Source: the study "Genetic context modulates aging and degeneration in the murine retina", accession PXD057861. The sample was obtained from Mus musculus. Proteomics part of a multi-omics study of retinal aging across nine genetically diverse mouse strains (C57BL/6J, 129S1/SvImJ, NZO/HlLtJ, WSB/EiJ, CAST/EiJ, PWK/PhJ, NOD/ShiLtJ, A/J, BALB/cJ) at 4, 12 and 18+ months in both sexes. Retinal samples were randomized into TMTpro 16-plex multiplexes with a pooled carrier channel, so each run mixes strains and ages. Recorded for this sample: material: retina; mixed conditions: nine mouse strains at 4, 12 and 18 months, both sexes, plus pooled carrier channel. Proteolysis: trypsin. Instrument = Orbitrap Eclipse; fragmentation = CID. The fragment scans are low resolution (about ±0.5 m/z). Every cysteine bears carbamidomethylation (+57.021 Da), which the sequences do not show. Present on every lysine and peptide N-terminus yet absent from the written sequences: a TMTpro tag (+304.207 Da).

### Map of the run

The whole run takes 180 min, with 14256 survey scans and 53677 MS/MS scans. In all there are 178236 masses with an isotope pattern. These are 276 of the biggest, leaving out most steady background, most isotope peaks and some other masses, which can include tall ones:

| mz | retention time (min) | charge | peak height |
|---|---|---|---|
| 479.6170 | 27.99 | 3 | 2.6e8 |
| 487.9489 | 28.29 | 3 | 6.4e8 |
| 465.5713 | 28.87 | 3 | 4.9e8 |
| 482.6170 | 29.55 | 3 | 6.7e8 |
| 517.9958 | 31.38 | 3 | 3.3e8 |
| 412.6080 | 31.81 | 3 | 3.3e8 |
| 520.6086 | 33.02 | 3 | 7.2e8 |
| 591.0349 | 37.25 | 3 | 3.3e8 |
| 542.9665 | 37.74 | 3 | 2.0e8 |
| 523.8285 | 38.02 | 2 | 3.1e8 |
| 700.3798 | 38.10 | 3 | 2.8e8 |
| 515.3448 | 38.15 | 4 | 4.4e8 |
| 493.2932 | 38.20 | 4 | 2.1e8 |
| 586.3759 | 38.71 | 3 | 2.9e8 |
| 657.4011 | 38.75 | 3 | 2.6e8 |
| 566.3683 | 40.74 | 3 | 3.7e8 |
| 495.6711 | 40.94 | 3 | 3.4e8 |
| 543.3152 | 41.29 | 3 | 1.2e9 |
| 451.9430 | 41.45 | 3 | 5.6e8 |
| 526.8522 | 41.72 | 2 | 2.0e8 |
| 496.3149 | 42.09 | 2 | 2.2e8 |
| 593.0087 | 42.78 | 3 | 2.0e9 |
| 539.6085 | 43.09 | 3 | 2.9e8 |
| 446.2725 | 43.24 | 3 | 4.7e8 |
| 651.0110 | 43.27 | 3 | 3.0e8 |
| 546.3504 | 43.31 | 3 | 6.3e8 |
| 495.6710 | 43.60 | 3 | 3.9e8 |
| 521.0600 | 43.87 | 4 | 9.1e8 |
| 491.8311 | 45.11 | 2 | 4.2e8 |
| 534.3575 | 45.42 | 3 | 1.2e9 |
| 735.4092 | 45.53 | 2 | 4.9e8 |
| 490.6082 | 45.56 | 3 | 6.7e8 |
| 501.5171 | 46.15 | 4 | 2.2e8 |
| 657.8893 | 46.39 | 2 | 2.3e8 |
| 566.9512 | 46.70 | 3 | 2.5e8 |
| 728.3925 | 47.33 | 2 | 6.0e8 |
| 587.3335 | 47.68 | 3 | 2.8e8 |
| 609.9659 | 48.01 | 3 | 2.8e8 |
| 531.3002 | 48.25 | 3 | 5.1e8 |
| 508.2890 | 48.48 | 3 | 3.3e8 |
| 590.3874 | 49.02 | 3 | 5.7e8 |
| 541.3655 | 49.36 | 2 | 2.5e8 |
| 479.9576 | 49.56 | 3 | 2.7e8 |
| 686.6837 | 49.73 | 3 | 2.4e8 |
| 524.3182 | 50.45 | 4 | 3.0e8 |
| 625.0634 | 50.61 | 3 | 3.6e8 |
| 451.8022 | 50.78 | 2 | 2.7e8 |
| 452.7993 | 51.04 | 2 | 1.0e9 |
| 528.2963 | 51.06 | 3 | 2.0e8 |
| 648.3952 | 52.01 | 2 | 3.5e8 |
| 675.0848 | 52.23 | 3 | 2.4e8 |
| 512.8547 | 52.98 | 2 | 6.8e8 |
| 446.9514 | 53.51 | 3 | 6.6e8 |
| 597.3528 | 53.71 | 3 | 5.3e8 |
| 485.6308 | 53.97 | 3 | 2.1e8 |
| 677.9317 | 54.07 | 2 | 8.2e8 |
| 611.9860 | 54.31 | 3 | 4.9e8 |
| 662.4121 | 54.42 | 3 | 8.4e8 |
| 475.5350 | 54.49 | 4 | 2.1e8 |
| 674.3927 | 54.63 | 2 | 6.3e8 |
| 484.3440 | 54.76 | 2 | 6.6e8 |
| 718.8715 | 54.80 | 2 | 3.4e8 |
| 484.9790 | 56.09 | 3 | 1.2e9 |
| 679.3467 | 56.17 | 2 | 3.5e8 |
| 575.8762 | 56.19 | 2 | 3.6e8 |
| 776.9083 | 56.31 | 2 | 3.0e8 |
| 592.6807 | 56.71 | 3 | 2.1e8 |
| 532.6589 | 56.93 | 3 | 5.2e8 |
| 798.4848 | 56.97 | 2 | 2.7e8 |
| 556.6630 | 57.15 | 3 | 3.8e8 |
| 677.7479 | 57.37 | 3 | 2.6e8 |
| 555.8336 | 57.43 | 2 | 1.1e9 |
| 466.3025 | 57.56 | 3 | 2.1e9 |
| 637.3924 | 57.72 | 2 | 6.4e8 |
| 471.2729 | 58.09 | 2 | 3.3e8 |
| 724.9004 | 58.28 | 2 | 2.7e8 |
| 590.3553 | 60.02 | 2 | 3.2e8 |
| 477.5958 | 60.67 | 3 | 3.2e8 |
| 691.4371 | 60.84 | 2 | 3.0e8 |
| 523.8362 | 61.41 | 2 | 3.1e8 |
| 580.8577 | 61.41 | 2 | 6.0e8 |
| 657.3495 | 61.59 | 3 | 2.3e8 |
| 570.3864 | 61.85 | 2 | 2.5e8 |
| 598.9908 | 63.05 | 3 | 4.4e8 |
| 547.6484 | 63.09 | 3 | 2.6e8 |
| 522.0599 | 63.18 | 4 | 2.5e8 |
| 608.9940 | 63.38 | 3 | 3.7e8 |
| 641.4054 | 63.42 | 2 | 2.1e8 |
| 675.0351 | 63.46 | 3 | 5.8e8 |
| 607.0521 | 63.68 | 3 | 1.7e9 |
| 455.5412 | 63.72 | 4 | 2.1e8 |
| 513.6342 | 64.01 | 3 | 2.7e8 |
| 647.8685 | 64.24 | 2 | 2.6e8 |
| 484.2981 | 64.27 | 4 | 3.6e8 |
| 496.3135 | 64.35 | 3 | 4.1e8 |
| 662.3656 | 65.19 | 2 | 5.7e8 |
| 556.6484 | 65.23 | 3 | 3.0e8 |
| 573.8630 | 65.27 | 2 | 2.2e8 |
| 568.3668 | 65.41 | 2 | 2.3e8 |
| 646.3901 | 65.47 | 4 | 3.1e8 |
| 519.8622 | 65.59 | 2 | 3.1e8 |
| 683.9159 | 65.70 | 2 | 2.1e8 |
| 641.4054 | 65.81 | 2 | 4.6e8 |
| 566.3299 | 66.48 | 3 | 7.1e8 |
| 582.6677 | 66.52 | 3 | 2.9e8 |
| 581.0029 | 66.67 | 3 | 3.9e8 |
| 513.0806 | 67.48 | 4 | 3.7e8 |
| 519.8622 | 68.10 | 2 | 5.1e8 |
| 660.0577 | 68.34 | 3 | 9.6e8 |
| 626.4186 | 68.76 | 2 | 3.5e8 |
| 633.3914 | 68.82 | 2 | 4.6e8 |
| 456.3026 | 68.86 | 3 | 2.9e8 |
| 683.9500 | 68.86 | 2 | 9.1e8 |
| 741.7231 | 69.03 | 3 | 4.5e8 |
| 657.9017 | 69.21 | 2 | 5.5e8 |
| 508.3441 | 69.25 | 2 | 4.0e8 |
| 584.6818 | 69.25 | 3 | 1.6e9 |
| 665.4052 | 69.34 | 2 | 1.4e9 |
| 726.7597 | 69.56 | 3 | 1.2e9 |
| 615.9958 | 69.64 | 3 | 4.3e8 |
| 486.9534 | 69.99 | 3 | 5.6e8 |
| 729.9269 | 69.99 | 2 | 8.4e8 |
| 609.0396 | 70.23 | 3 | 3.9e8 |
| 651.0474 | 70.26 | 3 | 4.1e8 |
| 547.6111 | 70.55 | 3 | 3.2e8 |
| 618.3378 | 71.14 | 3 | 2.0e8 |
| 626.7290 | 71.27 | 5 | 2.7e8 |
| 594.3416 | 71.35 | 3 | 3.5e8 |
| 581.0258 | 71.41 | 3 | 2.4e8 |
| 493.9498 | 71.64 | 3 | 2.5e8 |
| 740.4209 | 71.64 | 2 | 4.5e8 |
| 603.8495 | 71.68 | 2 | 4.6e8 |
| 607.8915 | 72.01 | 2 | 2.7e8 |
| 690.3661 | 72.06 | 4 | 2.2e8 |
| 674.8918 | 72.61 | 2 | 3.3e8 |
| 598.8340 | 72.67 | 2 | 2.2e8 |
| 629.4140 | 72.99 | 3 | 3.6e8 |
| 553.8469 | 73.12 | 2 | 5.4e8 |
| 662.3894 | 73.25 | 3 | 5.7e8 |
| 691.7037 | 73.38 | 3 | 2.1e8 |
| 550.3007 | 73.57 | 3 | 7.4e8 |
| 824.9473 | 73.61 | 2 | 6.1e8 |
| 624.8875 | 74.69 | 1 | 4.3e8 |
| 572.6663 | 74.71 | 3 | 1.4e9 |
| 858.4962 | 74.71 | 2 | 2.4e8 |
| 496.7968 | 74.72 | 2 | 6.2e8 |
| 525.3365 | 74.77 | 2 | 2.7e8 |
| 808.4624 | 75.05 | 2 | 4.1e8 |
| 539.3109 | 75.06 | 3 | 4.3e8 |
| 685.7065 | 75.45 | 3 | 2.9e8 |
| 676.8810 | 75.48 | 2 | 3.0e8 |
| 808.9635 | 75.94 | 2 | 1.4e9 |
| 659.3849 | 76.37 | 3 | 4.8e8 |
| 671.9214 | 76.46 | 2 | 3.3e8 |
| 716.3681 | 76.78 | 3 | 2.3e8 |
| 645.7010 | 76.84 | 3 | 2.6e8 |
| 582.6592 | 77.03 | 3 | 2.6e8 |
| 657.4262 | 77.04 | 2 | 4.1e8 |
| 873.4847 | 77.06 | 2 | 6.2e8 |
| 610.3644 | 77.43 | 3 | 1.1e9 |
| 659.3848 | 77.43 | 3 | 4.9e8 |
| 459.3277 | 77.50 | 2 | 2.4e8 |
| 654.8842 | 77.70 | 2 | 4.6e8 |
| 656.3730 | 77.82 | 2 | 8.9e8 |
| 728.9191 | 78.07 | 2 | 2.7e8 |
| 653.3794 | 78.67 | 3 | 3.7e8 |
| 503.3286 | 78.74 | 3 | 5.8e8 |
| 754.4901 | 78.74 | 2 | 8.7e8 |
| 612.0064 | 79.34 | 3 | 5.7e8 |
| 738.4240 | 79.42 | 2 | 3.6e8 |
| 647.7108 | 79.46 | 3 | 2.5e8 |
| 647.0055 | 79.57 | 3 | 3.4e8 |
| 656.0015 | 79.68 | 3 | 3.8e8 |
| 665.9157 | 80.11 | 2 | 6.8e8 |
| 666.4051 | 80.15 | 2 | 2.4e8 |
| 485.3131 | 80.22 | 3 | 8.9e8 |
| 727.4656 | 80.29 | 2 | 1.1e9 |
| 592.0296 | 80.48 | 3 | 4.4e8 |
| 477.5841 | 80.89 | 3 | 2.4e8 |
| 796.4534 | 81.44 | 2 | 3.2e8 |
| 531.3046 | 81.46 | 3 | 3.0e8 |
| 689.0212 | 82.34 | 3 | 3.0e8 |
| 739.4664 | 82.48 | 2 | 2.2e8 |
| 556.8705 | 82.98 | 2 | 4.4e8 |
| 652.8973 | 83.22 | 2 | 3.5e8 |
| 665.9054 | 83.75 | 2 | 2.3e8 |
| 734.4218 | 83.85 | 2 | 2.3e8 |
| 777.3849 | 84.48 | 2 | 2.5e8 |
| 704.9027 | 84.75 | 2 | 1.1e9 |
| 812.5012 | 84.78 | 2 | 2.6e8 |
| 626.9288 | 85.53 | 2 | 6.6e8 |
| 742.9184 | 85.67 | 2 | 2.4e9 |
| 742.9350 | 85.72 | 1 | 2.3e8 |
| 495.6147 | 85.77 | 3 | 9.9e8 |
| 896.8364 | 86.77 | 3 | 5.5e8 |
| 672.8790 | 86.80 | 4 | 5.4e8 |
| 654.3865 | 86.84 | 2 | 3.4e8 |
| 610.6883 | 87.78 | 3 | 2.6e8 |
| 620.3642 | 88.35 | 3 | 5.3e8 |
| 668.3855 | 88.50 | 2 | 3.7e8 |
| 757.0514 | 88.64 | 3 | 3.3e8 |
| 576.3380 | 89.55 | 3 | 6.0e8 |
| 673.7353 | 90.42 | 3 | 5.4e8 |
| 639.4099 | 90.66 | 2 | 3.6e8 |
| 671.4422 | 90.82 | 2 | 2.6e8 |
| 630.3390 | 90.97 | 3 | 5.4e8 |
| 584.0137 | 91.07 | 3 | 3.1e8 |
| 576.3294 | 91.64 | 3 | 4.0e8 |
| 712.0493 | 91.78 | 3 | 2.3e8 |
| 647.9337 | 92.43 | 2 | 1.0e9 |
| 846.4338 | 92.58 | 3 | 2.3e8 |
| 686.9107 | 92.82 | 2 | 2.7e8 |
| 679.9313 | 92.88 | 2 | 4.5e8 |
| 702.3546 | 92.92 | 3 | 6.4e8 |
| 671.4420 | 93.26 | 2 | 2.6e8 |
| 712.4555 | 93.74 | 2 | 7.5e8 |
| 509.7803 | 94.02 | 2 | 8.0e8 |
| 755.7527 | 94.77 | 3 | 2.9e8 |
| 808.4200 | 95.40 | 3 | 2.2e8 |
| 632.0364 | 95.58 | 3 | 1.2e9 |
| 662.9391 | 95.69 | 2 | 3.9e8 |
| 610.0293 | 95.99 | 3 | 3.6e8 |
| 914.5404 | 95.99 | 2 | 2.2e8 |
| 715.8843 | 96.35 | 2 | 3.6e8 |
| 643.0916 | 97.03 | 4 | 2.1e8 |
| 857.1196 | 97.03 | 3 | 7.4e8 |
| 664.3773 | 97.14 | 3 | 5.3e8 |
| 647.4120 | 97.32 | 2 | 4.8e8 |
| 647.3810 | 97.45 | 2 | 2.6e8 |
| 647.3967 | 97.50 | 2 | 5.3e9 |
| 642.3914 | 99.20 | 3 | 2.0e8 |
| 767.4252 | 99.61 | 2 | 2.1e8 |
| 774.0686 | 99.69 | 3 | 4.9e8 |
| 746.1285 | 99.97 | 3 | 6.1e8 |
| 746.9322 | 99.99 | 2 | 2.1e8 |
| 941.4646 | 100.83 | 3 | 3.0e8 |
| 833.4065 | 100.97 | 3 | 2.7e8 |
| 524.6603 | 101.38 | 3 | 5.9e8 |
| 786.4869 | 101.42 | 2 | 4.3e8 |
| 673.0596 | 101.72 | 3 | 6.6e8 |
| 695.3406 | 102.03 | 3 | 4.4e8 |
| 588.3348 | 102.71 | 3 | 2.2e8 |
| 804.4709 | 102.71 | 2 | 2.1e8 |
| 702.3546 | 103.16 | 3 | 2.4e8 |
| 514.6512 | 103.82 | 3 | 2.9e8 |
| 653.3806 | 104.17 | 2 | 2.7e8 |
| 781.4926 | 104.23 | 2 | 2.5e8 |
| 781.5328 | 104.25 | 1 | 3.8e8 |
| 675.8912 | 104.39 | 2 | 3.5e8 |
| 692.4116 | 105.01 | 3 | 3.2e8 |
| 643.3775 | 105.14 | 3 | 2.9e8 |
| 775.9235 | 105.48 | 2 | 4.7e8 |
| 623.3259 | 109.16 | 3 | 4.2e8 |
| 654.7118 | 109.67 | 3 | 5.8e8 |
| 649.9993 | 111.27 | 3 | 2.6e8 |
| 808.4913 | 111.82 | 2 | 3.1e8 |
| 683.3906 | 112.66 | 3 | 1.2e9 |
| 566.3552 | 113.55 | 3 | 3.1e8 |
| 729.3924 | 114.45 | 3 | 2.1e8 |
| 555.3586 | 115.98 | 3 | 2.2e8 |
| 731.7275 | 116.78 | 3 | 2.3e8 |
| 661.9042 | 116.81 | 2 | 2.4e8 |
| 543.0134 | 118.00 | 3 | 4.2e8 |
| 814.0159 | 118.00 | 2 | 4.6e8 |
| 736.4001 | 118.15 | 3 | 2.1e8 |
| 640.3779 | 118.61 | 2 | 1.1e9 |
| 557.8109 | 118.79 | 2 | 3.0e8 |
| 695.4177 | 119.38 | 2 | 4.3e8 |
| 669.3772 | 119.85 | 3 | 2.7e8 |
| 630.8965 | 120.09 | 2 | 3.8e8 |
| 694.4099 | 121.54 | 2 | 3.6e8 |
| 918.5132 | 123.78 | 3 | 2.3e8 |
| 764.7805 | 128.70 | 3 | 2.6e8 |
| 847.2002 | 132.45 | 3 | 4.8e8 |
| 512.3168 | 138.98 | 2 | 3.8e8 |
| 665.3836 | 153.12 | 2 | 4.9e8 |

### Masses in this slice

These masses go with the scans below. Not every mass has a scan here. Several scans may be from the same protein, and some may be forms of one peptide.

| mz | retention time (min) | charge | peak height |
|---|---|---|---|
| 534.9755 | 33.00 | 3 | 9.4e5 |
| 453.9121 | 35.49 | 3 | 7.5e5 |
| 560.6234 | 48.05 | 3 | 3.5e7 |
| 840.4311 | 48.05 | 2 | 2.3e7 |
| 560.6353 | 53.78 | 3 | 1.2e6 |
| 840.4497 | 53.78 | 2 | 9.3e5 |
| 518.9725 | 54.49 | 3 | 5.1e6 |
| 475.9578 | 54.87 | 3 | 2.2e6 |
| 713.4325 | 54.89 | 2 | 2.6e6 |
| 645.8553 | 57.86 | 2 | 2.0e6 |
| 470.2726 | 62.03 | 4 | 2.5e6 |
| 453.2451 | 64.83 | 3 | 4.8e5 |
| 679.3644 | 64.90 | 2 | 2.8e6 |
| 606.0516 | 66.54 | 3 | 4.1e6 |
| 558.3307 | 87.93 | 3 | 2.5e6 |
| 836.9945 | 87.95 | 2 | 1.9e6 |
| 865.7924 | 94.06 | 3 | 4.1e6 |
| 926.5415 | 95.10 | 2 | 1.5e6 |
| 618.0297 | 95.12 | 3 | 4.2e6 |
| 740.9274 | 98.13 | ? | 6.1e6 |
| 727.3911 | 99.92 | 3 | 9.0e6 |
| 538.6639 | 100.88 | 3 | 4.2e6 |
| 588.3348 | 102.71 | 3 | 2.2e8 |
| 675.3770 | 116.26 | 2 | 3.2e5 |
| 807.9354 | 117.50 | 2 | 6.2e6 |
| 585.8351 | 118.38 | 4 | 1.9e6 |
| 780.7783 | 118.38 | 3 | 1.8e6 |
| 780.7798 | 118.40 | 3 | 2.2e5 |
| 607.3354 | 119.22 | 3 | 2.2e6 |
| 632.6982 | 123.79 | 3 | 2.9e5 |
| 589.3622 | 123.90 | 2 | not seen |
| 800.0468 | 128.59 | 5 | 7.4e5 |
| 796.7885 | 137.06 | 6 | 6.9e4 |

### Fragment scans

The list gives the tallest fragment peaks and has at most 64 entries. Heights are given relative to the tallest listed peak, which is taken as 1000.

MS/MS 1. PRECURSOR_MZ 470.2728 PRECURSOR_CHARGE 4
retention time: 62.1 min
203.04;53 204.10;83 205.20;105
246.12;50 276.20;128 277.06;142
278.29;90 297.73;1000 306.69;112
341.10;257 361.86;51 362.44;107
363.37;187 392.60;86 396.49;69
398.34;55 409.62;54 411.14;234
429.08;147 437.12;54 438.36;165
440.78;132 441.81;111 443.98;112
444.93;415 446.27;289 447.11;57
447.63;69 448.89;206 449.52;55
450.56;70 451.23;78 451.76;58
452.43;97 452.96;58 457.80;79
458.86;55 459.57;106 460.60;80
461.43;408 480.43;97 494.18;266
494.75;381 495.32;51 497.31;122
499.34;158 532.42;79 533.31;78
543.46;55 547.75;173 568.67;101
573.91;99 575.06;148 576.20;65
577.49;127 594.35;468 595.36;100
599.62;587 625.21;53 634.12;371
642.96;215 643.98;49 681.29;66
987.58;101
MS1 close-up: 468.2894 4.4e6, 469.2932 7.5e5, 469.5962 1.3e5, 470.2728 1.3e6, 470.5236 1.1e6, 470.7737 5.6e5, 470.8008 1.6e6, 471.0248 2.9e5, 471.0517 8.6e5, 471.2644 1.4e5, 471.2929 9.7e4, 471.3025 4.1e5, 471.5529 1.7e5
Peaks accounted for:
m/z 497.31: y4
m/z 594.35: y5
m/z 681.29: y6
m/z 446.27: y8^2
m/z 577.49: y10^2
m/z 634.12: y11^2
m/z 362.44: b1
m/z 499.34: b2
m/z 306.69: b3^2
m/z 363.37: b4^2
m/z 444.93: b5^2
m/z 987.58: b6
m/z 494.75: b6^2
m/z 599.62: b8^2
m/z 642.96: b9^2
m/z 595.36: y5 13C
Candidate peptides:
- GHLLYVPLSPGQHR, probability 99%

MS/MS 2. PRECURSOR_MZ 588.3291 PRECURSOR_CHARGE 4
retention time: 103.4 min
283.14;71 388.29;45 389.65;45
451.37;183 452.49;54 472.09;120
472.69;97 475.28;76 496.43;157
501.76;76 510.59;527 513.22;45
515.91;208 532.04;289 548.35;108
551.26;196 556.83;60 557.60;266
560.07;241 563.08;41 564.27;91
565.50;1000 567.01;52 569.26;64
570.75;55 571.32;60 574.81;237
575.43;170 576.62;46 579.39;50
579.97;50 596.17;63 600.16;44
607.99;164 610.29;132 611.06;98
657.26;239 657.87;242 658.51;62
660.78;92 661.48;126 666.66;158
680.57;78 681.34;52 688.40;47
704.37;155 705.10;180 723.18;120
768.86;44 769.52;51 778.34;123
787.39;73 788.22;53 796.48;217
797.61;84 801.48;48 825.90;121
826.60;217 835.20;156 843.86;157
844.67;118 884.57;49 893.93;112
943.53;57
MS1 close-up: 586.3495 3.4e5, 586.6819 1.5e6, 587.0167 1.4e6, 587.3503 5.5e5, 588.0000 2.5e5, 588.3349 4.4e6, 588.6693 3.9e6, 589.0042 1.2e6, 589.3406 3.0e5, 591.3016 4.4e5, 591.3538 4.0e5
Peaks accounted for:
m/z 451.37: y1
m/z 565.50: y2
m/z 510.59: y6^2
m/z 560.07: y7^2
m/z 610.29: y8^2
m/z 704.37: y10^2
m/z 796.48: b5
m/z 943.53: b6
m/z 666.66: b10^2
m/z 723.18: b11^2
m/z 843.86: b13^2
m/z 548.35: y2-NH3
m/z 607.99: b9-H2O^2
m/z 797.61: b5 13C
Candidate peptides:
- FTAGDFSTTVIQNVNK, probability 99%

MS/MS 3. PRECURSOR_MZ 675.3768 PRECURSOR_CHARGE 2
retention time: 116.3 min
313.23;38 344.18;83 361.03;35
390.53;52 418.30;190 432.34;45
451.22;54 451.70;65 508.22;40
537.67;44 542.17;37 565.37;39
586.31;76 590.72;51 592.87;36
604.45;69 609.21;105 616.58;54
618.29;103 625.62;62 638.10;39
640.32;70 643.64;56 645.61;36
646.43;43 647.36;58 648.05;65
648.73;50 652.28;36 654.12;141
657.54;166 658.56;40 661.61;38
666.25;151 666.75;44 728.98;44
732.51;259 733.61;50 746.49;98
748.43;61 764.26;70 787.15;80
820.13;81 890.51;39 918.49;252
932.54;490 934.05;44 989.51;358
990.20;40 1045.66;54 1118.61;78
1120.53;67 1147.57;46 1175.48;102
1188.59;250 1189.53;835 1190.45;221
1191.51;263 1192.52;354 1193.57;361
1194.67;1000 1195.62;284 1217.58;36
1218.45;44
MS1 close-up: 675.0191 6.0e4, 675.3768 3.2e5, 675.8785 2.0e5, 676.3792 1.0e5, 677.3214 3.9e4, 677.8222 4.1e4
Peaks accounted for:
m/z 361.03: y2
m/z 432.34: y3
m/z 618.29: y4
m/z 746.49: y5
m/z 932.54: y6
m/z 418.30: b1
m/z 604.45: b2
m/z 732.51: b3
m/z 918.49: b4
m/z 989.51: b5
m/z 1175.48: b6
m/z 344.18: y2-NH3
m/z 586.31: b2-H2O
m/z 890.51: a4
m/z 666.25: p-H2O^2
m/z 733.61: b3 13C
Candidate peptides:
- LWQWAWR, probability 99%

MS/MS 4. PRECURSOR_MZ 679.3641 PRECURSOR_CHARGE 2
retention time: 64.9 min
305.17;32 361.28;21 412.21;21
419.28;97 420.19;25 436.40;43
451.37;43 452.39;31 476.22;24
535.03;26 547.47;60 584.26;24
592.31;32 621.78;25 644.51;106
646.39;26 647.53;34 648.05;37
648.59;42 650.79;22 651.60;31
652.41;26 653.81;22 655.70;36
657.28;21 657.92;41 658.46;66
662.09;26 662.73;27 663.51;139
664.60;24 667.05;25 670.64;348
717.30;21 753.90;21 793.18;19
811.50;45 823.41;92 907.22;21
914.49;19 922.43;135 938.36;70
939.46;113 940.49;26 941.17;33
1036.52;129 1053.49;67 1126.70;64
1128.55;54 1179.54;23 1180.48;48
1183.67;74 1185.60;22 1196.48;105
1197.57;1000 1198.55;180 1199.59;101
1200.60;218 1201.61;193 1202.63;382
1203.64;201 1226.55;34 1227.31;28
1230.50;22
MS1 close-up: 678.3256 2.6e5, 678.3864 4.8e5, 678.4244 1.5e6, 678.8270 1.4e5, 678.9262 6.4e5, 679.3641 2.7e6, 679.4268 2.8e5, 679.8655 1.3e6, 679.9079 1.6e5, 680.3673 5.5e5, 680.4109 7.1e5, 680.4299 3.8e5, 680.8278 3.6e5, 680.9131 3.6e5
Peaks accounted for:
m/z 811.50: y6
m/z 939.46: y7
m/z 419.28: b1
m/z 547.47: b2
m/z 823.41: b4
m/z 1036.52: b6
m/z 1183.67: b7
m/z 305.17: y2-NH3
m/z 658.46: b3-H2O
m/z 922.43: b5 or y7-NH3
m/z 670.64: p-H2O^2
m/z 420.19: b1 13C
m/z 940.49: y7 13C
Candidate peptides:
- NQEFVNFR, probability 98%

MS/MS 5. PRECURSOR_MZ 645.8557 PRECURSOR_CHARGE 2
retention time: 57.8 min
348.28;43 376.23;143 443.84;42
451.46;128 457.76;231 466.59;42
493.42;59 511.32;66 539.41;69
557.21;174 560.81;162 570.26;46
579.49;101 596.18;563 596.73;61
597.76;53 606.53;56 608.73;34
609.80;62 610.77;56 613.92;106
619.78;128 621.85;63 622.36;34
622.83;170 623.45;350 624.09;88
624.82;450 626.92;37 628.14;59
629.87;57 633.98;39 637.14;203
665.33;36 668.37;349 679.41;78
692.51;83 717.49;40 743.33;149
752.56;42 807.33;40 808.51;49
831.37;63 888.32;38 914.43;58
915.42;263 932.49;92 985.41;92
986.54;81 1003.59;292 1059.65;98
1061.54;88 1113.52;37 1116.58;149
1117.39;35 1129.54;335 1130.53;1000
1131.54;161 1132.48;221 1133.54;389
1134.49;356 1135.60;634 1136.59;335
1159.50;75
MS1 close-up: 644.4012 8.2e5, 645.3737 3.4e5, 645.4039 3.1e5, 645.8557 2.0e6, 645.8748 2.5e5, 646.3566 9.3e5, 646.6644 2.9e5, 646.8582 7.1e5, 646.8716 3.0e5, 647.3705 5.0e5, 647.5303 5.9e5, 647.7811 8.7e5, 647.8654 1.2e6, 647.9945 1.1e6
Peaks accounted for:
m/z 623.45: y5
m/z 915.42: y7
m/z 376.23: b1
m/z 539.41: b2
m/z 668.37: b3
m/z 831.37: b4
m/z 932.49: b5
m/z 1003.59: b6
m/z 1116.58: b7
m/z 914.43: b5-H2O
m/z 985.41: b6-H2O
m/z 348.28: a1
m/z 511.32: a2
m/z 637.14: p-H2O^2
m/z 1117.39: b7 13C
Candidate peptides:
- AYEYTAIR, probability 99%

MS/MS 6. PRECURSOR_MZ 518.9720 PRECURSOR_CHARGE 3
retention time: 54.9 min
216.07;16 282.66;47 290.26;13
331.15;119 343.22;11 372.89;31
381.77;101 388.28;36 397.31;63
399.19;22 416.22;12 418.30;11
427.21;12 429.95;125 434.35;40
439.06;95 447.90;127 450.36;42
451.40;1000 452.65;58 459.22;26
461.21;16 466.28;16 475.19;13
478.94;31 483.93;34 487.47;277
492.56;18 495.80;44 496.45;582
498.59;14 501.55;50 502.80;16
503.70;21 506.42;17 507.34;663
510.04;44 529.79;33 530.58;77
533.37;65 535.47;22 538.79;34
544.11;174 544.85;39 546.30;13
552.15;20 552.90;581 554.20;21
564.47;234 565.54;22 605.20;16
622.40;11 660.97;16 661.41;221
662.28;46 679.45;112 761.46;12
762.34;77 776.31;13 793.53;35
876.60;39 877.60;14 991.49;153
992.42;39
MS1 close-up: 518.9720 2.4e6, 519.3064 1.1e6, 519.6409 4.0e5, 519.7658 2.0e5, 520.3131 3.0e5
Peaks accounted for:
m/z 451.40: y1
m/z 564.47: y2
m/z 679.45: y3
m/z 793.53: y4
m/z 397.31: y4^2
m/z 447.90: y5^2
m/z 533.37: b2
m/z 661.41: b3
m/z 762.34: b4
m/z 381.77: b4^2
m/z 991.49: b6
m/z 496.45: b6^2
m/z 552.90: b7^2
m/z 388.28: y4-H2O^2
m/z 429.95: b5-H2O^2
m/z 487.47: b6-H2O^2
m/z 544.11: b7-H2O^2
m/z 439.06: b5^2 or y5-H2O^2
m/z 565.54: y2 13C
m/z 662.28: b3 13C
m/z 992.42: b6 13C
Candidate peptides:
- EVQTNDLK, probability 99%

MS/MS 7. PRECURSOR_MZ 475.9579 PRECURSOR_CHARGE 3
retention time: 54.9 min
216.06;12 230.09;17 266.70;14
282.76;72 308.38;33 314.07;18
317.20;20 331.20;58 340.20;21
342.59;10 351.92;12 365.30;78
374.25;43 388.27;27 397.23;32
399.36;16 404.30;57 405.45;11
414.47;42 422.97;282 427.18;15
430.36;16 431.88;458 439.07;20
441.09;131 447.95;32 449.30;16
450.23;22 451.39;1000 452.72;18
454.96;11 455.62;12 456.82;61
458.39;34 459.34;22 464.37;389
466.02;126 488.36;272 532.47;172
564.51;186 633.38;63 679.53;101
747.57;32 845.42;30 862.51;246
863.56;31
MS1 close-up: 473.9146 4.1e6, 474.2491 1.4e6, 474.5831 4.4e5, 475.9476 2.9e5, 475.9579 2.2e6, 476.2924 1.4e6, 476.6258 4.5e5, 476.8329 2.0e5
Relative to scan 6, this peptide measures about 129.04 Da lighter. Shared peaks include that scan's y1, y2, y3, y4^2 and y5^2. Shifted by that mass, divided by the ion's charge: scan 6's b2 to 404.30 (b1 here), b3 to 532.47 (b2 here), b4 to 633.38 (b3 here), b6 to 862.51 (b5 here), b6^2 to 431.88 (b5^2 here).
Peaks accounted for:
m/z 451.39: y1
m/z 564.51: y2
m/z 282.76: y2^2
m/z 679.53: y3
m/z 340.20: y3^2
m/z 397.23: y4^2
m/z 447.95: y5^2
m/z 404.30: b1
m/z 532.47: b2
m/z 633.38: b3
m/z 747.57: b4
m/z 374.25: b4^2
m/z 862.51: b5
m/z 431.88: b5^2
m/z 488.36: b6^2
m/z 388.27: y4-H2O^2
m/z 365.30: b4-H2O^2
m/z 422.97: b5-H2O^2
m/z 405.45: b1 13C
m/z 863.56: b5 13C
Candidate peptides:
- VQTNDLK, probability 99%

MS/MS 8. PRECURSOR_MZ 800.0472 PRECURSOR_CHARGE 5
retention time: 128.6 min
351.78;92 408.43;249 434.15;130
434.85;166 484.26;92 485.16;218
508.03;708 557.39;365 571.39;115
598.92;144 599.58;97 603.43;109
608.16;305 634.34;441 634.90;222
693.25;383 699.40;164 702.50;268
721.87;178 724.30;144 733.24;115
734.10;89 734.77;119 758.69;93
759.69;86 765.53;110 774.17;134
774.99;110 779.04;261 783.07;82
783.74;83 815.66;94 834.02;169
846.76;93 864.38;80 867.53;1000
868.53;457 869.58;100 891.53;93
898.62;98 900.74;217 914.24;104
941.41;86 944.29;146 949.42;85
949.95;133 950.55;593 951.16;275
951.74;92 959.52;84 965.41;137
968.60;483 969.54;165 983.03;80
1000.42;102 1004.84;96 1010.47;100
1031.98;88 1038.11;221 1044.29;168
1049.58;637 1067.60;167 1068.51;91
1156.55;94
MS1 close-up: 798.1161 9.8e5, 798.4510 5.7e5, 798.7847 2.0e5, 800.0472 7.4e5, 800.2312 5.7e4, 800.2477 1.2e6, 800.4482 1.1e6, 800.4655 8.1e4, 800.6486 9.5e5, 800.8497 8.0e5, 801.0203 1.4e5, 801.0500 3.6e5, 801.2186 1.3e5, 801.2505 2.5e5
Peaks accounted for:
m/z 484.26: y4
m/z 571.39: y5
m/z 699.40: y6
m/z 867.53: y8
m/z 968.60: y9
m/z 1067.60: y10
m/z 900.74: y18^2
m/z 944.29: y19^2
m/z 1156.55: y23^2
m/z 603.43: b3
m/z 702.50: b4
m/z 508.03: b7^2
m/z 557.39: b8^2
m/z 950.55: y9-H2O or b16^2
m/z 868.53: y8 13C
m/z 969.54: y9 13C
m/z 1068.51: y10 13C
Candidate peptides:
- AQVVLQAVTAVQTANTPLSGTTVSESAVTPAQSPVLR, probability 90%

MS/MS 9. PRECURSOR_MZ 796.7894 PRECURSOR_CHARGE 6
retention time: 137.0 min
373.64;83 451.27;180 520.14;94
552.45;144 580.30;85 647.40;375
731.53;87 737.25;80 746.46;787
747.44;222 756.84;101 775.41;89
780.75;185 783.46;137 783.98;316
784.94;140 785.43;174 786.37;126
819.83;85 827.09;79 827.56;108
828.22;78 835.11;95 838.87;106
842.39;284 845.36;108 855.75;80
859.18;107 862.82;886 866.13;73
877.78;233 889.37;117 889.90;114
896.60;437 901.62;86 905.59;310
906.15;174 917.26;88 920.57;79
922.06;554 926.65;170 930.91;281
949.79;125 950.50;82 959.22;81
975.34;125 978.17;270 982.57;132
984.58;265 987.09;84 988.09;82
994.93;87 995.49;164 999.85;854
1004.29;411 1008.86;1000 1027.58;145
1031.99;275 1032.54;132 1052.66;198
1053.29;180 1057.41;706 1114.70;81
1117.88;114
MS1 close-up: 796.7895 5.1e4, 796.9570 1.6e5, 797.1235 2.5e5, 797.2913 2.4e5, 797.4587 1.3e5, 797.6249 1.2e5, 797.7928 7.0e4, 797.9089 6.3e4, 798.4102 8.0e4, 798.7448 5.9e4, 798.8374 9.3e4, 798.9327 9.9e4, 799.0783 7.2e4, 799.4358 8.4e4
Peaks accounted for:
m/z 451.27: y1
m/z 552.45: y2
m/z 926.65: y6
m/z 647.40: b3
m/z 746.46: b4
m/z 1057.41: b7
m/z 920.57: y15-H2O^2
m/z 747.44: b4 13C
Candidate peptides:
- QVDVPTLTGAFGILASHVPTLQVLRPGLVVVHTEDGTTTK, probability 90%

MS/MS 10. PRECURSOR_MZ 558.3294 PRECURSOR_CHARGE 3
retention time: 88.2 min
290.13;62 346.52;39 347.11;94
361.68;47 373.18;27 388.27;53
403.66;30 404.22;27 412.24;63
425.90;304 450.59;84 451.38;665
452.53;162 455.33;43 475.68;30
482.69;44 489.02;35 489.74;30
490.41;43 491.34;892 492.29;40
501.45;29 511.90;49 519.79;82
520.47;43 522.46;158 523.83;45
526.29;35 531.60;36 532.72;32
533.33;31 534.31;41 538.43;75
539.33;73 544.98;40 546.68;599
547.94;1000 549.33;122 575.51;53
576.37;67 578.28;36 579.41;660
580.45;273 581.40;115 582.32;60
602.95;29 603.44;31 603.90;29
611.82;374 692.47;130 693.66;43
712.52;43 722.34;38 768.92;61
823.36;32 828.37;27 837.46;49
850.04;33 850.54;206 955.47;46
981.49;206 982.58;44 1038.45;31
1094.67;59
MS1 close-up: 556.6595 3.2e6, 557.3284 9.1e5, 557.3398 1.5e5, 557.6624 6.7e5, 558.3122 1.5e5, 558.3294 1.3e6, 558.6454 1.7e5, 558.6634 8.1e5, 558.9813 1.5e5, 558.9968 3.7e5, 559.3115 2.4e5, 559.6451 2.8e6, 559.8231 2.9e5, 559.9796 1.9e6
Peaks accounted for:
m/z 451.38: y1
m/z 579.41: y2
m/z 692.47: y3
m/z 347.11: y3^2
m/z 412.24: y4^2
m/z 575.51: b3
m/z 850.54: b5
m/z 425.90: b5^2
m/z 981.49: b6
m/z 491.34: b6^2
m/z 1094.67: b7
m/z 547.94: b7^2
m/z 611.82: b8^2
m/z 490.41: a2
m/z 452.53: y1 13C
m/z 580.45: y2 13C
m/z 693.66: y3 13C
m/z 982.58: b6 13C
Candidate peptides:
- NVGFQMLQK, probability 99%

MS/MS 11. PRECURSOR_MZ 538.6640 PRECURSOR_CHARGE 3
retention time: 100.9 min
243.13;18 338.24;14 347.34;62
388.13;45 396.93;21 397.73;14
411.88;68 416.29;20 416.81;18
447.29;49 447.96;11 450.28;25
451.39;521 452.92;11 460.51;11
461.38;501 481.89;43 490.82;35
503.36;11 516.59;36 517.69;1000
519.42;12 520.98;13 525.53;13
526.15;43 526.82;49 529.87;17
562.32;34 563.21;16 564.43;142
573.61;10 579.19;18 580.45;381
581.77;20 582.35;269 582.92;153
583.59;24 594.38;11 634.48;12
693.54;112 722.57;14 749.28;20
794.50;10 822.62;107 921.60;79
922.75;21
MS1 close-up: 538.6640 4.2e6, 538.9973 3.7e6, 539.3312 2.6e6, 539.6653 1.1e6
Peaks accounted for:
m/z 451.39: y1
m/z 580.45: y2
m/z 396.93: y4^2
m/z 822.62: b5
m/z 411.88: b5^2
m/z 517.69: b7^2
m/z 461.38: y5^2 or b6^2
m/z 582.35: b8^2 or y8^2
m/z 693.54: y3 or b4
Candidate peptides:
- FAAVEVLEK, probability 99%

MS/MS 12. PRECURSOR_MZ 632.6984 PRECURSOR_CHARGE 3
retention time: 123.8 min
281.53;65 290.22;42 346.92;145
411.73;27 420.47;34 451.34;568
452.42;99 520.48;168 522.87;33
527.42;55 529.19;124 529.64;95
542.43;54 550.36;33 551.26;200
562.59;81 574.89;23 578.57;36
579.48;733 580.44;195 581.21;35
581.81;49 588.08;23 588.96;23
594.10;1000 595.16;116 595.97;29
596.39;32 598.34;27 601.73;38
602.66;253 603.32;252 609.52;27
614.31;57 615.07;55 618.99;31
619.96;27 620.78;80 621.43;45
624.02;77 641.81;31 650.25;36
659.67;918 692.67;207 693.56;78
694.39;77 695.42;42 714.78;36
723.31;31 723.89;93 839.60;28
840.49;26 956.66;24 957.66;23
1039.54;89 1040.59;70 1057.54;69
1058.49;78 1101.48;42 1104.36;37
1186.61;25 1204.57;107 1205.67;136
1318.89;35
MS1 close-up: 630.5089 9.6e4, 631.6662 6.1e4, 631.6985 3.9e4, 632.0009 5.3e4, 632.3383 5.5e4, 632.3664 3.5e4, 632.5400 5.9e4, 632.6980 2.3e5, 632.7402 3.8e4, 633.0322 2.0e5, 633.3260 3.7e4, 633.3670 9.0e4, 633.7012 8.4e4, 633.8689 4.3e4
Peaks accounted for:
m/z 451.34: y1
m/z 579.48: y2
m/z 692.67: y3
m/z 346.92: y3^2
m/z 839.60: y4
m/z 420.47: y4^2
m/z 956.66: b5
m/z 1057.54: b6
m/z 529.19: b6^2
m/z 1204.57: b7
m/z 659.67: b8^2
m/z 1039.54: b6-H2O
m/z 520.48: b6-H2O^2
m/z 594.10: b7-H2O^2
m/z 580.44: y2 13C
m/z 693.56: y3 13C
m/z 1040.59: b6-H2O 13C
Candidate peptides:
- FIEFDTFIQK, probability 99%

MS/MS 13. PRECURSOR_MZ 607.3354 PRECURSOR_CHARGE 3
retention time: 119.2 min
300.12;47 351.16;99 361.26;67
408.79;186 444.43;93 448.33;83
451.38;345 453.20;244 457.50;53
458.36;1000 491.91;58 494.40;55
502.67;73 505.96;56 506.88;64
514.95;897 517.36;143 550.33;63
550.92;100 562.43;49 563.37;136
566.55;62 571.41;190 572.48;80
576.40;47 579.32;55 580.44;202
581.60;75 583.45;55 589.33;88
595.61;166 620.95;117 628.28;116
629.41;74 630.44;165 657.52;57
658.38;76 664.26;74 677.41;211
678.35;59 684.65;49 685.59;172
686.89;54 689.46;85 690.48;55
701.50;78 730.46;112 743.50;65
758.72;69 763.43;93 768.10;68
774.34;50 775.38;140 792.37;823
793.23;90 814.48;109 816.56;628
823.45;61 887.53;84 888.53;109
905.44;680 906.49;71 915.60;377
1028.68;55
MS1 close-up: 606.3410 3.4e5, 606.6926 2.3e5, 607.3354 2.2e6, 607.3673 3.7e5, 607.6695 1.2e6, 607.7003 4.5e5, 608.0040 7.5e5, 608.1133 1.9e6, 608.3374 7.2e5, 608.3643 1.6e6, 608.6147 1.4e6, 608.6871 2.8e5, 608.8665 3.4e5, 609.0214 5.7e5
Peaks accounted for:
m/z 361.26: y2
m/z 448.33: y3
m/z 563.37: y4
m/z 677.41: y5
m/z 792.37: y6
m/z 905.44: y7
m/z 453.20: y7^2
m/z 517.36: b2
m/z 630.44: b3
m/z 701.50: b4
m/z 816.56: b5
m/z 408.79: b5^2
m/z 915.60: b6
m/z 458.36: b6^2
m/z 1028.68: b7
m/z 514.95: b7^2
m/z 686.89: b10^2
m/z 730.46: b11^2
m/z 823.45: b12^2
m/z 774.34: y6-H2O
m/z 775.38: y6-NH3
m/z 444.43: y7-H2O^2
m/z 814.48: b12-H2O^2
m/z 678.35: y5 13C
m/z 793.23: y6 13C
m/z 906.49: y7 13C
Candidate peptides:
- IVLADVIDNDSWR, probability 99%

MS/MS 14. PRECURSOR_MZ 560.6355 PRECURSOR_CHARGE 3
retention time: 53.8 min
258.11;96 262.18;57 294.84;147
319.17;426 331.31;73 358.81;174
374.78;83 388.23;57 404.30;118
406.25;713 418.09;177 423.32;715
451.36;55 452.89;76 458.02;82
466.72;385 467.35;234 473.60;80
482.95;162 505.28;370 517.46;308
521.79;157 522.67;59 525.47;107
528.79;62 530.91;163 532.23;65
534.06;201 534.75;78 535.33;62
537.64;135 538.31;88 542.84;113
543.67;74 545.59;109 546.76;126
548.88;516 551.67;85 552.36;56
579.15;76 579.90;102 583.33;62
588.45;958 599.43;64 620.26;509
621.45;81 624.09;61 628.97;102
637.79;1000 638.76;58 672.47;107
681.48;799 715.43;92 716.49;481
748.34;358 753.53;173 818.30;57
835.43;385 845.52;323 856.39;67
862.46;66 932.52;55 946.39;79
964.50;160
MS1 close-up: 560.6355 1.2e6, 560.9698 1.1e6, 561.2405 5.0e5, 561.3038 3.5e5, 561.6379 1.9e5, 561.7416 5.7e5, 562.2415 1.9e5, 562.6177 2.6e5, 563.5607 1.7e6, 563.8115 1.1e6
Peaks accounted for:
m/z 262.18: y2
m/z 319.17: y3
m/z 406.25: y4
m/z 505.28: y5
m/z 620.26: y6
m/z 748.34: y7
m/z 374.78: y7^2
m/z 835.43: y8
m/z 418.09: y8^2
m/z 964.50: y9
m/z 482.95: y9^2
m/z 546.76: y10^2
m/z 404.30: b1
m/z 517.46: b2
m/z 294.84: b3^2
m/z 716.49: b4
m/z 358.81: b4^2
m/z 845.52: b5
m/z 932.52: b6
m/z 466.72: b6^2
m/z 530.91: b7^2
m/z 637.79: b9^2
m/z 681.48: b10^2
m/z 753.53: b12^2
m/z 388.23: y4-H2O
m/z 458.02: b6-H2O^2
m/z 521.79: b7-H2O^2
m/z 628.97: b9-H2O^2
m/z 672.47: b10-H2O^2
m/z 588.45: b3 or b8^2
m/z 621.45: y6 13C
Candidate peptides:
- VLAQESQDVSGSR, probability 99%

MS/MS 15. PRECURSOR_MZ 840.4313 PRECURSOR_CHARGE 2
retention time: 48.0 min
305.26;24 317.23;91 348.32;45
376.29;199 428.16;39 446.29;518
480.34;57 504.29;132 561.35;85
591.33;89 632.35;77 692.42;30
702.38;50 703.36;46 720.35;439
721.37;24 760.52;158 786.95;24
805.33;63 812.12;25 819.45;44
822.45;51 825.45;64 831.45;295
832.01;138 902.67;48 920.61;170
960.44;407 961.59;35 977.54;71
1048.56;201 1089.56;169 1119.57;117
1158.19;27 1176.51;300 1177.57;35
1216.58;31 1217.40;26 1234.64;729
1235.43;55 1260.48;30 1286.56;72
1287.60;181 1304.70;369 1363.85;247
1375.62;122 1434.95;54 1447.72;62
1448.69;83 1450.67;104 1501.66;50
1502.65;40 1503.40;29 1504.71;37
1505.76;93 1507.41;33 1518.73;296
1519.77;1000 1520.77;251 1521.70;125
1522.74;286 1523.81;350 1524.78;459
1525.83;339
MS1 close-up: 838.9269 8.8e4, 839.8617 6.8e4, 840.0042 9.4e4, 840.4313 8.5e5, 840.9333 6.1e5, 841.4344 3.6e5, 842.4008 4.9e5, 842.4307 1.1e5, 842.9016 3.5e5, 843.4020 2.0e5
Peaks accounted for:
m/z 317.23: y3
m/z 446.29: y4
m/z 561.35: y5
m/z 632.35: y6
m/z 760.52: y8
m/z 960.44: y10
m/z 1089.56: y11
m/z 1176.51: y12
m/z 1304.70: y13
m/z 376.29: b1
m/z 504.29: b2
m/z 591.33: b3
m/z 720.35: b4
m/z 920.61: b6
m/z 977.54: b7
m/z 1048.56: b8
m/z 1119.57: b9
m/z 1234.64: b10
m/z 1363.85: b11
m/z 1434.95: b12
m/z 1505.76: b13
m/z 428.16: y4-H2O
m/z 1286.56: y13-H2O
m/z 1287.60: y13-NH3
m/z 702.38: b4-H2O
m/z 902.67: b6-H2O
m/z 1216.58: b10-H2O
m/z 348.32: a1
m/z 692.42: a4
m/z 831.45: p-H2O^2
m/z 721.37: b4 13C
m/z 961.59: y10 13C
m/z 1177.57: y12 13C
m/z 1217.40: b10-H2O 13C
Candidate peptides:
- AQSELSGAADEAAR, probability 99%

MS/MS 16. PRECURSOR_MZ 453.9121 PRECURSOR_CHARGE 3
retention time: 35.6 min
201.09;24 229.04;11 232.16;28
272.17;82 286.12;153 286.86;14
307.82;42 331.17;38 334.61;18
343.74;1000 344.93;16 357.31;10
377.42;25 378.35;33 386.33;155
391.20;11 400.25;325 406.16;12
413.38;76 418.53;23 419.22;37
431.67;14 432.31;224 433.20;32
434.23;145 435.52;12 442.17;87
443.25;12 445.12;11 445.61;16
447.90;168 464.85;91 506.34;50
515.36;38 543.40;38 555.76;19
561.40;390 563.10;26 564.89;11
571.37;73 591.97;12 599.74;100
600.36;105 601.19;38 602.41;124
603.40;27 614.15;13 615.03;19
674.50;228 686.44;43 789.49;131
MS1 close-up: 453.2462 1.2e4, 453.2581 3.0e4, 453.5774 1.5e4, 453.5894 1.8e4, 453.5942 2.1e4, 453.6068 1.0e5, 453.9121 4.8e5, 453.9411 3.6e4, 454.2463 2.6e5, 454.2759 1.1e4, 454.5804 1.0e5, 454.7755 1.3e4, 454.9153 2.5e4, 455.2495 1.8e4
Peaks accounted for:
m/z 232.16: y2
m/z 331.17: y3
m/z 432.31: y4
m/z 561.40: y5
m/z 674.50: y6
m/z 789.49: y7
m/z 434.23: b1
m/z 571.37: b2
m/z 286.12: b2^2
m/z 686.44: b3
m/z 343.74: b3^2
m/z 400.25: b4^2
m/z 464.85: b5^2
m/z 515.36: b6^2
m/z 272.17: y5-H2O^2
m/z 386.33: y7-H2O^2
m/z 506.34: b6-H2O^2
m/z 447.90: p-H2O^3
m/z 433.20: y4 13C
Candidate peptides:
- EHDLETVGR, probability 99%

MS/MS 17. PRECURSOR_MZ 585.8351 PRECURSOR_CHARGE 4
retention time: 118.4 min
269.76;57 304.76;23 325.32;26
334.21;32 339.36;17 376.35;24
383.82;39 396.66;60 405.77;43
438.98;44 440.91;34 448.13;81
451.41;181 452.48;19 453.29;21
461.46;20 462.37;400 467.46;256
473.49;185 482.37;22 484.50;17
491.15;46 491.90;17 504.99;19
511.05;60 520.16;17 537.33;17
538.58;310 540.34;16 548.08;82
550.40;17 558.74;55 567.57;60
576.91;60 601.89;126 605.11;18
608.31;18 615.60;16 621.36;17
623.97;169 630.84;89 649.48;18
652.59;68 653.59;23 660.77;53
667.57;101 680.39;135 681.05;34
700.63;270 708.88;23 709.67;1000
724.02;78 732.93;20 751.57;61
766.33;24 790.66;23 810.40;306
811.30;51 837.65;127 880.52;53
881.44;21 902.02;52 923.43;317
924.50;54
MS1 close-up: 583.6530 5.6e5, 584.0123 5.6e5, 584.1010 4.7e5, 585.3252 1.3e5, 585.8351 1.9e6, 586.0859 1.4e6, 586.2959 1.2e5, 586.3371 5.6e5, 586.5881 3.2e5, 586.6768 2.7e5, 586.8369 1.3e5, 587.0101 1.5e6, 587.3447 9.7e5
Peaks accounted for:
m/z 451.41: y1
m/z 538.58: y2
m/z 667.57: y3
m/z 448.13: y5^2
m/z 548.08: y7^2
m/z 709.67: y10^2
m/z 810.40: b5
m/z 923.43: b6
m/z 462.37: b6^2
m/z 567.57: b8^2
m/z 623.97: b9^2
m/z 680.39: b10^2
m/z 724.02: b11^2
m/z 837.65: b13^2
m/z 902.02: b14^2
m/z 700.63: y10-H2O^2
m/z 452.48: y1 13C
m/z 811.30: b5 13C
m/z 924.50: b6 13C
Candidate peptides:
- SDTSDIPLLLSQVESK, probability 99%

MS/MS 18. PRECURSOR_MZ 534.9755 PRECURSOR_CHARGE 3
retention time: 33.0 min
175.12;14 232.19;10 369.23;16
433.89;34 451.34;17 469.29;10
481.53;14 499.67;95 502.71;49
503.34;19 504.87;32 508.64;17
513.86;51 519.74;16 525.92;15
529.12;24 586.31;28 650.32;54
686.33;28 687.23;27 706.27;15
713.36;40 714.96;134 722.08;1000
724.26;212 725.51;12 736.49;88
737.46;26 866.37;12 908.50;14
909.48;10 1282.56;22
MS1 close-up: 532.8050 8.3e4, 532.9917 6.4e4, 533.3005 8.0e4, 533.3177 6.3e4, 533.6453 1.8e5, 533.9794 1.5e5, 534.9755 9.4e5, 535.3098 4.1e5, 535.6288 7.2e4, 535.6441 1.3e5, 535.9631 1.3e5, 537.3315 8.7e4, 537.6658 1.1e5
Peaks accounted for:
m/z 175.12: y1
m/z 504.87: b4^2
m/z 586.31: b5^2
m/z 650.32: b6^2
m/z 714.96: b7^2
m/z 529.12: p-H2O^3
Candidate peptides:
- KEAAYQER, probability 99%

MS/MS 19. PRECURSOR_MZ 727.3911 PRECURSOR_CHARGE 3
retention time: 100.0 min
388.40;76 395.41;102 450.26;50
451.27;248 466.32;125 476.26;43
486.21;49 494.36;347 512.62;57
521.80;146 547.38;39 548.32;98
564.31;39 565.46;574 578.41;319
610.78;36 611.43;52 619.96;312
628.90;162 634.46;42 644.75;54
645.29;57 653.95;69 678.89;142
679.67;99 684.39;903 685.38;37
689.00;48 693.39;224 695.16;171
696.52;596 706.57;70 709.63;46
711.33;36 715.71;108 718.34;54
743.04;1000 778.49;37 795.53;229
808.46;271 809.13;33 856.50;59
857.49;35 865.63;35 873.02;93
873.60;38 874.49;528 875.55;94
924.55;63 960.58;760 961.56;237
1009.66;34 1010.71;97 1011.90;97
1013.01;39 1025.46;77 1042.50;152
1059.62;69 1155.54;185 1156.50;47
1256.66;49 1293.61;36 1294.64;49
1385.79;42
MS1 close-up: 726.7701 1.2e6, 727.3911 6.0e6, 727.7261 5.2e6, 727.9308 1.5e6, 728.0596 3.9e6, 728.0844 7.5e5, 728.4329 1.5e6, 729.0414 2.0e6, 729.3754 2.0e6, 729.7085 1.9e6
Peaks accounted for:
m/z 451.27: y1
m/z 565.46: y2
m/z 696.52: y3
m/z 795.53: y4
m/z 924.55: y5
m/z 653.95: y9^2
m/z 711.33: b4
m/z 874.49: b5
m/z 1042.50: b7
m/z 521.80: b7^2
m/z 1155.54: b8
m/z 578.41: b8^2
m/z 1256.66: b9
m/z 628.90: b9^2
m/z 1385.79: b10
m/z 743.04: b11^2
m/z 808.46: b12^2
m/z 865.63: b13^2
m/z 547.38: y2-H2O
m/z 548.32: y2-NH3
m/z 778.49: y4-NH3
m/z 619.96: b9-H2O^2
m/z 684.39: b10-H2O^2
m/z 693.39: b10^2 or b4-H2O
m/z 875.55: b5 13C
m/z 1156.50: b8 13C
Candidate peptides:
- YEGGYPALTEVMNK, probability 99%

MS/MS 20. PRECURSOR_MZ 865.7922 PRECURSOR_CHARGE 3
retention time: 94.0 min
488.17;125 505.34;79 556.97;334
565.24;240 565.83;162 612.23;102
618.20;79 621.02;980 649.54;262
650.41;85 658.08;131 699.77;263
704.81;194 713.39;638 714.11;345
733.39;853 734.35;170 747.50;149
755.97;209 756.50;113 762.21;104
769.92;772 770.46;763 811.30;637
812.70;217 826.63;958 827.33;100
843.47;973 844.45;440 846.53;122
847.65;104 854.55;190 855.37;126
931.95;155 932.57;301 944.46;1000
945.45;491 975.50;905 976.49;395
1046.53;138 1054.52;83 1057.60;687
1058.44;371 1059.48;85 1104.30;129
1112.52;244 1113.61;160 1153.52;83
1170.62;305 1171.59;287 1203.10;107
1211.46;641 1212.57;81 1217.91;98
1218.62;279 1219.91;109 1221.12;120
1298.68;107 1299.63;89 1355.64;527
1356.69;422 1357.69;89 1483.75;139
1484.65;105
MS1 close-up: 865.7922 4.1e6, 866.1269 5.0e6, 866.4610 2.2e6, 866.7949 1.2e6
Peaks accounted for:
m/z 488.17: y4
m/z 843.47: y7
m/z 944.46: y8
m/z 1057.60: y9
m/z 1170.62: y10
m/z 1298.68: y11
m/z 1355.64: y12
m/z 1483.75: y13
m/z 811.30: y14^2
m/z 931.95: y16^2
m/z 505.34: b2
m/z 618.20: b3
m/z 733.39: b4
m/z 846.53: b5
m/z 975.50: b6
m/z 1112.52: b7
m/z 556.97: b7^2
m/z 621.02: b8^2
m/z 713.39: b10^2
m/z 769.92: b11^2
m/z 826.63: b12^2
m/z 1054.52: b16^2
m/z 1104.30: b17^2
m/z 1211.46: b19^2
m/z 704.81: b10-NH3^2 or b10-H2O^2
m/z 1153.52: b18^2 or y10-NH3
m/z 734.35: b4 13C
m/z 844.45: y7 13C
m/z 945.45: y8 13C
m/z 976.49: b6 13C
m/z 1058.44: y9 13C
m/z 1113.61: b7 13C
m/z 1299.63: y11 13C
m/z 1356.69: y12 13C
m/z 1484.65: y13 13C
Candidate peptides:
- AELDLEHQGQLLTPEEVVDR, probability 99%

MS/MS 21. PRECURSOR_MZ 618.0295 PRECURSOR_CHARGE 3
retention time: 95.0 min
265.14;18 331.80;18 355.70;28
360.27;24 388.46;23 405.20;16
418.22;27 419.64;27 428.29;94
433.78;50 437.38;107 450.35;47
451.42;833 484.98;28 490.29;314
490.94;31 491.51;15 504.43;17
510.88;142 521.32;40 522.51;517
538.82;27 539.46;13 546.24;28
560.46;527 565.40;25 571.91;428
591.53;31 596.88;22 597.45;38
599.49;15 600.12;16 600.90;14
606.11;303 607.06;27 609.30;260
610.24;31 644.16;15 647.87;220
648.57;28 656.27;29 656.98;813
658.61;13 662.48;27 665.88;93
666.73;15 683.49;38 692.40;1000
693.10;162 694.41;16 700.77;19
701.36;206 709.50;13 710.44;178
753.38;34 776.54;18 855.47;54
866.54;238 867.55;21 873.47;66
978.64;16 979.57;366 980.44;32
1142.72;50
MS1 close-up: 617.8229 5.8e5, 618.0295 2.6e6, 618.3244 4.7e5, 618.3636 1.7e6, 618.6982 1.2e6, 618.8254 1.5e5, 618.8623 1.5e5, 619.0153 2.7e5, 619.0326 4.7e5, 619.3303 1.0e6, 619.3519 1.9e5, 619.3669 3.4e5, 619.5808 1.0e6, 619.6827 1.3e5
Peaks accounted for:
m/z 451.42: y1
m/z 522.51: y2
m/z 609.30: y3
m/z 710.44: y4
m/z 355.70: y4^2
m/z 873.47: y5
m/z 437.38: y5^2
m/z 418.22: b1
m/z 753.38: b4
m/z 866.54: b5
m/z 433.78: b5^2
m/z 979.57: b6
m/z 490.29: b6^2
m/z 1142.72: b7
m/z 571.91: b7^2
m/z 665.88: b9^2
m/z 701.36: b10^2
m/z 591.53: y3-H2O
m/z 855.47: y5-H2O
m/z 428.29: y5-H2O^2
m/z 656.98: b9-H2O^2
m/z 692.40: b10-H2O^2 or y4-H2O
m/z 610.24: y3 13C
m/z 867.55: b5 13C
m/z 980.44: b6 13C
Candidate peptides:
- IYGDIIYTSAK, probability 99%

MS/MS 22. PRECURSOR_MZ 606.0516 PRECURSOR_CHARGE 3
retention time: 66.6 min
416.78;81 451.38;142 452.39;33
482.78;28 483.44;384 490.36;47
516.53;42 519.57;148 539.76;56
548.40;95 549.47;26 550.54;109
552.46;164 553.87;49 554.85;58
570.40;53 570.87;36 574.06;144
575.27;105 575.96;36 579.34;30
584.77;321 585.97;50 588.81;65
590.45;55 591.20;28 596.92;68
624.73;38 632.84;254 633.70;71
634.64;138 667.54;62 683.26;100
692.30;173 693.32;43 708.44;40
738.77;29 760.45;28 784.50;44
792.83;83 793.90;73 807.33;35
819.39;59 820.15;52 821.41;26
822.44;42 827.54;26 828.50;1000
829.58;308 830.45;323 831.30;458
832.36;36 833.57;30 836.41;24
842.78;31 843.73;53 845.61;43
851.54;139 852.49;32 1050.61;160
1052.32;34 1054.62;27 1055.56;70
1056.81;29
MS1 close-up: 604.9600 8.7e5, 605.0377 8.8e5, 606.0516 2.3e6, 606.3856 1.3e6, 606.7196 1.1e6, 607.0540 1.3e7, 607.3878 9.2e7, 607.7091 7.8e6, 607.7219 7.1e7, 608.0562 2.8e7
Peaks accounted for:
m/z 451.38: y1
m/z 552.46: y2
m/z 667.54: y3
m/z 851.54: y5
m/z 483.44: b3^2
m/z 632.84: b6^2
m/z 683.26: b7^2
m/z 452.39: y1 13C
m/z 852.49: y5 13C
Candidate peptides:
- KLDLADTK, probability 95%

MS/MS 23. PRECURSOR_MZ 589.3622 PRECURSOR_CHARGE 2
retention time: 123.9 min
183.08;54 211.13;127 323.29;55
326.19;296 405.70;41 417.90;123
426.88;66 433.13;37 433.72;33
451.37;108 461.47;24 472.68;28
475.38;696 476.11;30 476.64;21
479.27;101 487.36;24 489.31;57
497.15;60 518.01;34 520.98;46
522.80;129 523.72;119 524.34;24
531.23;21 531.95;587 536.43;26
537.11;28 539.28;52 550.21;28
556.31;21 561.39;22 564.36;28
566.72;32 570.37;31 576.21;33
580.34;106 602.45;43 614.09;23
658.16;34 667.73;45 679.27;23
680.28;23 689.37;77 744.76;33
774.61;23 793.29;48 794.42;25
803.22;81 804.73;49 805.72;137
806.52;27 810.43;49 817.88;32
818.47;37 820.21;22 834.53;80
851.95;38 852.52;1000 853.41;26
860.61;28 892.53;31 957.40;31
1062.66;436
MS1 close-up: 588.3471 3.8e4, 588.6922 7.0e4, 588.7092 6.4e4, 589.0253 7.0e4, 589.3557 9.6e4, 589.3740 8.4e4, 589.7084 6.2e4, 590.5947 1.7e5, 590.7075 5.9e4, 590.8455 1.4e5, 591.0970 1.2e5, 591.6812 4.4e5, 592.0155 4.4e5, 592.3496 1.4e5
Peaks accounted for:
m/z 326.19: y3
m/z 576.21: y5
m/z 602.45: b3
m/z 852.52: b5
m/z 1062.66: b7
m/z 211.13: y2-H2O
m/z 834.53: b5-H2O
m/z 580.34: p-H2O^2
m/z 853.41: b5 13C
Candidate peptides:
- ALLSYPLP, probability 98%

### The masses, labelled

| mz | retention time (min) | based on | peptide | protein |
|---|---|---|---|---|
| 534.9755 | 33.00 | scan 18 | KEAAYQER | Rbm25 |
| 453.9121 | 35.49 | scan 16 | EHDLETVGR | Kcnv2 |
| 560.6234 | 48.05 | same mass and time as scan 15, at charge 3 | AQSELSGAADEAAR | Atp5f1d |
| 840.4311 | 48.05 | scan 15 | AQSELSGAADEAAR | Atp5f1d |
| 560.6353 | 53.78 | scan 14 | VLAQESQDVSGSR | Cdkn1b |
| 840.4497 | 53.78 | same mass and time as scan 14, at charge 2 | VLAQESQDVSGSR | Cdkn1b |
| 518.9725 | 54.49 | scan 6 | EVQTNDLK | Rps3a |
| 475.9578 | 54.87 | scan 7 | VQTNDLK | Rps3a |
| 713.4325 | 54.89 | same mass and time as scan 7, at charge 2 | VQTNDLK | Rps3a |
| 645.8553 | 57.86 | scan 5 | AYEYTAIR | Kcnv2 |
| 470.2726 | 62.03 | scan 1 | GHLLYVPLSPGQHR | Pfas |
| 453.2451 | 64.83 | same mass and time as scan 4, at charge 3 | NQEFVNFR | Nipsnap2 |
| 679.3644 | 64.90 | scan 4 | NQEFVNFR | Nipsnap2 |
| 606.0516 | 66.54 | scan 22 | KLDLADTK | Rdh11 |
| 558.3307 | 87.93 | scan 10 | NVGFQMLQK | Sugp2 |
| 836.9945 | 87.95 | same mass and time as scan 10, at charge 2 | NVGFQMLQK | Sugp2 |
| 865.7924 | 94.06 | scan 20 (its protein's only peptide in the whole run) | AELDLEHQGQLLTPEEVVDR | Guca1b (rests on one peptide) |
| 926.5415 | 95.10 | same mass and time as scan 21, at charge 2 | IYGDIIYTSAK | Aldh5a1 |
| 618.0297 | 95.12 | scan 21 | IYGDIIYTSAK | Aldh5a1 |
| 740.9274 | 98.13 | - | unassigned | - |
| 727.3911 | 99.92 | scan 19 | YEGGYPALTEVMNK | Nipsnap2 |
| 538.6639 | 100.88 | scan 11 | FAAVEVLEK | Slc32a1 |
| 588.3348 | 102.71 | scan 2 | FTAGDFSTTVIQNVNK | Atp6v1d |
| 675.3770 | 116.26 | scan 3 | LWQWAWR | Pfas |
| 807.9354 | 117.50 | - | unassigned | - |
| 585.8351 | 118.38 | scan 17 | SDTSDIPLLLSQVESK | Fam98b |
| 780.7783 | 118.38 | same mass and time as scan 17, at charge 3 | SDTSDIPLLLSQVESK | Fam98b |
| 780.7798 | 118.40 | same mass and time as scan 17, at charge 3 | SDTSDIPLLLSQVESK | Fam98b |
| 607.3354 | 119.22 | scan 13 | IVLADVIDNDSWR | Paics |
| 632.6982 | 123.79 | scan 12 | FIEFDTFIQK | Sec22b |
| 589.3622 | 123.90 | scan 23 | ALLSYPLP | Slc32a1 |
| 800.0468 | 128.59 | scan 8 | AQVVLQAVTAVQTANTPLSGTTVSESAVTPAQSPVLR | Ptbp2 |
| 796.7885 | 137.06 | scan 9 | QVDVPTLTGAFGILASHVPTLQVLRPGLVVVHTEDGTTTK | Atp5f1d |

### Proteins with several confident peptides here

- Scans 1 and 3: 2 peptides of Phosphoribosylformylglycinamidine synthase (Pfas, Q5SUR0). These scans cover residues 848-861 and 1303-1309 of its 1337 residues.
- Scans 4 and 19: 2 peptides of Protein NipSnap homolog 2 (Nipsnap2, O55126). These scans cover residues 125-138 and 142-149 of its 281 residues.
- Scans 5 and 16: 2 peptides of Potassium voltage-gated channel subfamily V member 2 (Kcnv2, Q8CFS6). These scans cover residues 377-385 and 522-529 of its 562 residues.
- Scans 6 and 7: 2 peptides of Small ribosomal subunit protein eS1 (Rps3a, P97351). These scans cover residues 175-182 of its 264 residues.
- Scans 9 and 15: 2 peptides of ATP synthase F(1) complex subunit delta, mitochondrial (Atp5f1d, Q9D3D9). These scans cover residues 57-96 and 137-150 of its 168 residues.
- Scans 11 and 23: 2 peptides of Vesicular inhibitory amino acid transporter (Slc32a1, O35633). These scans cover residues 390-397 and 399-407 of its 525 residues.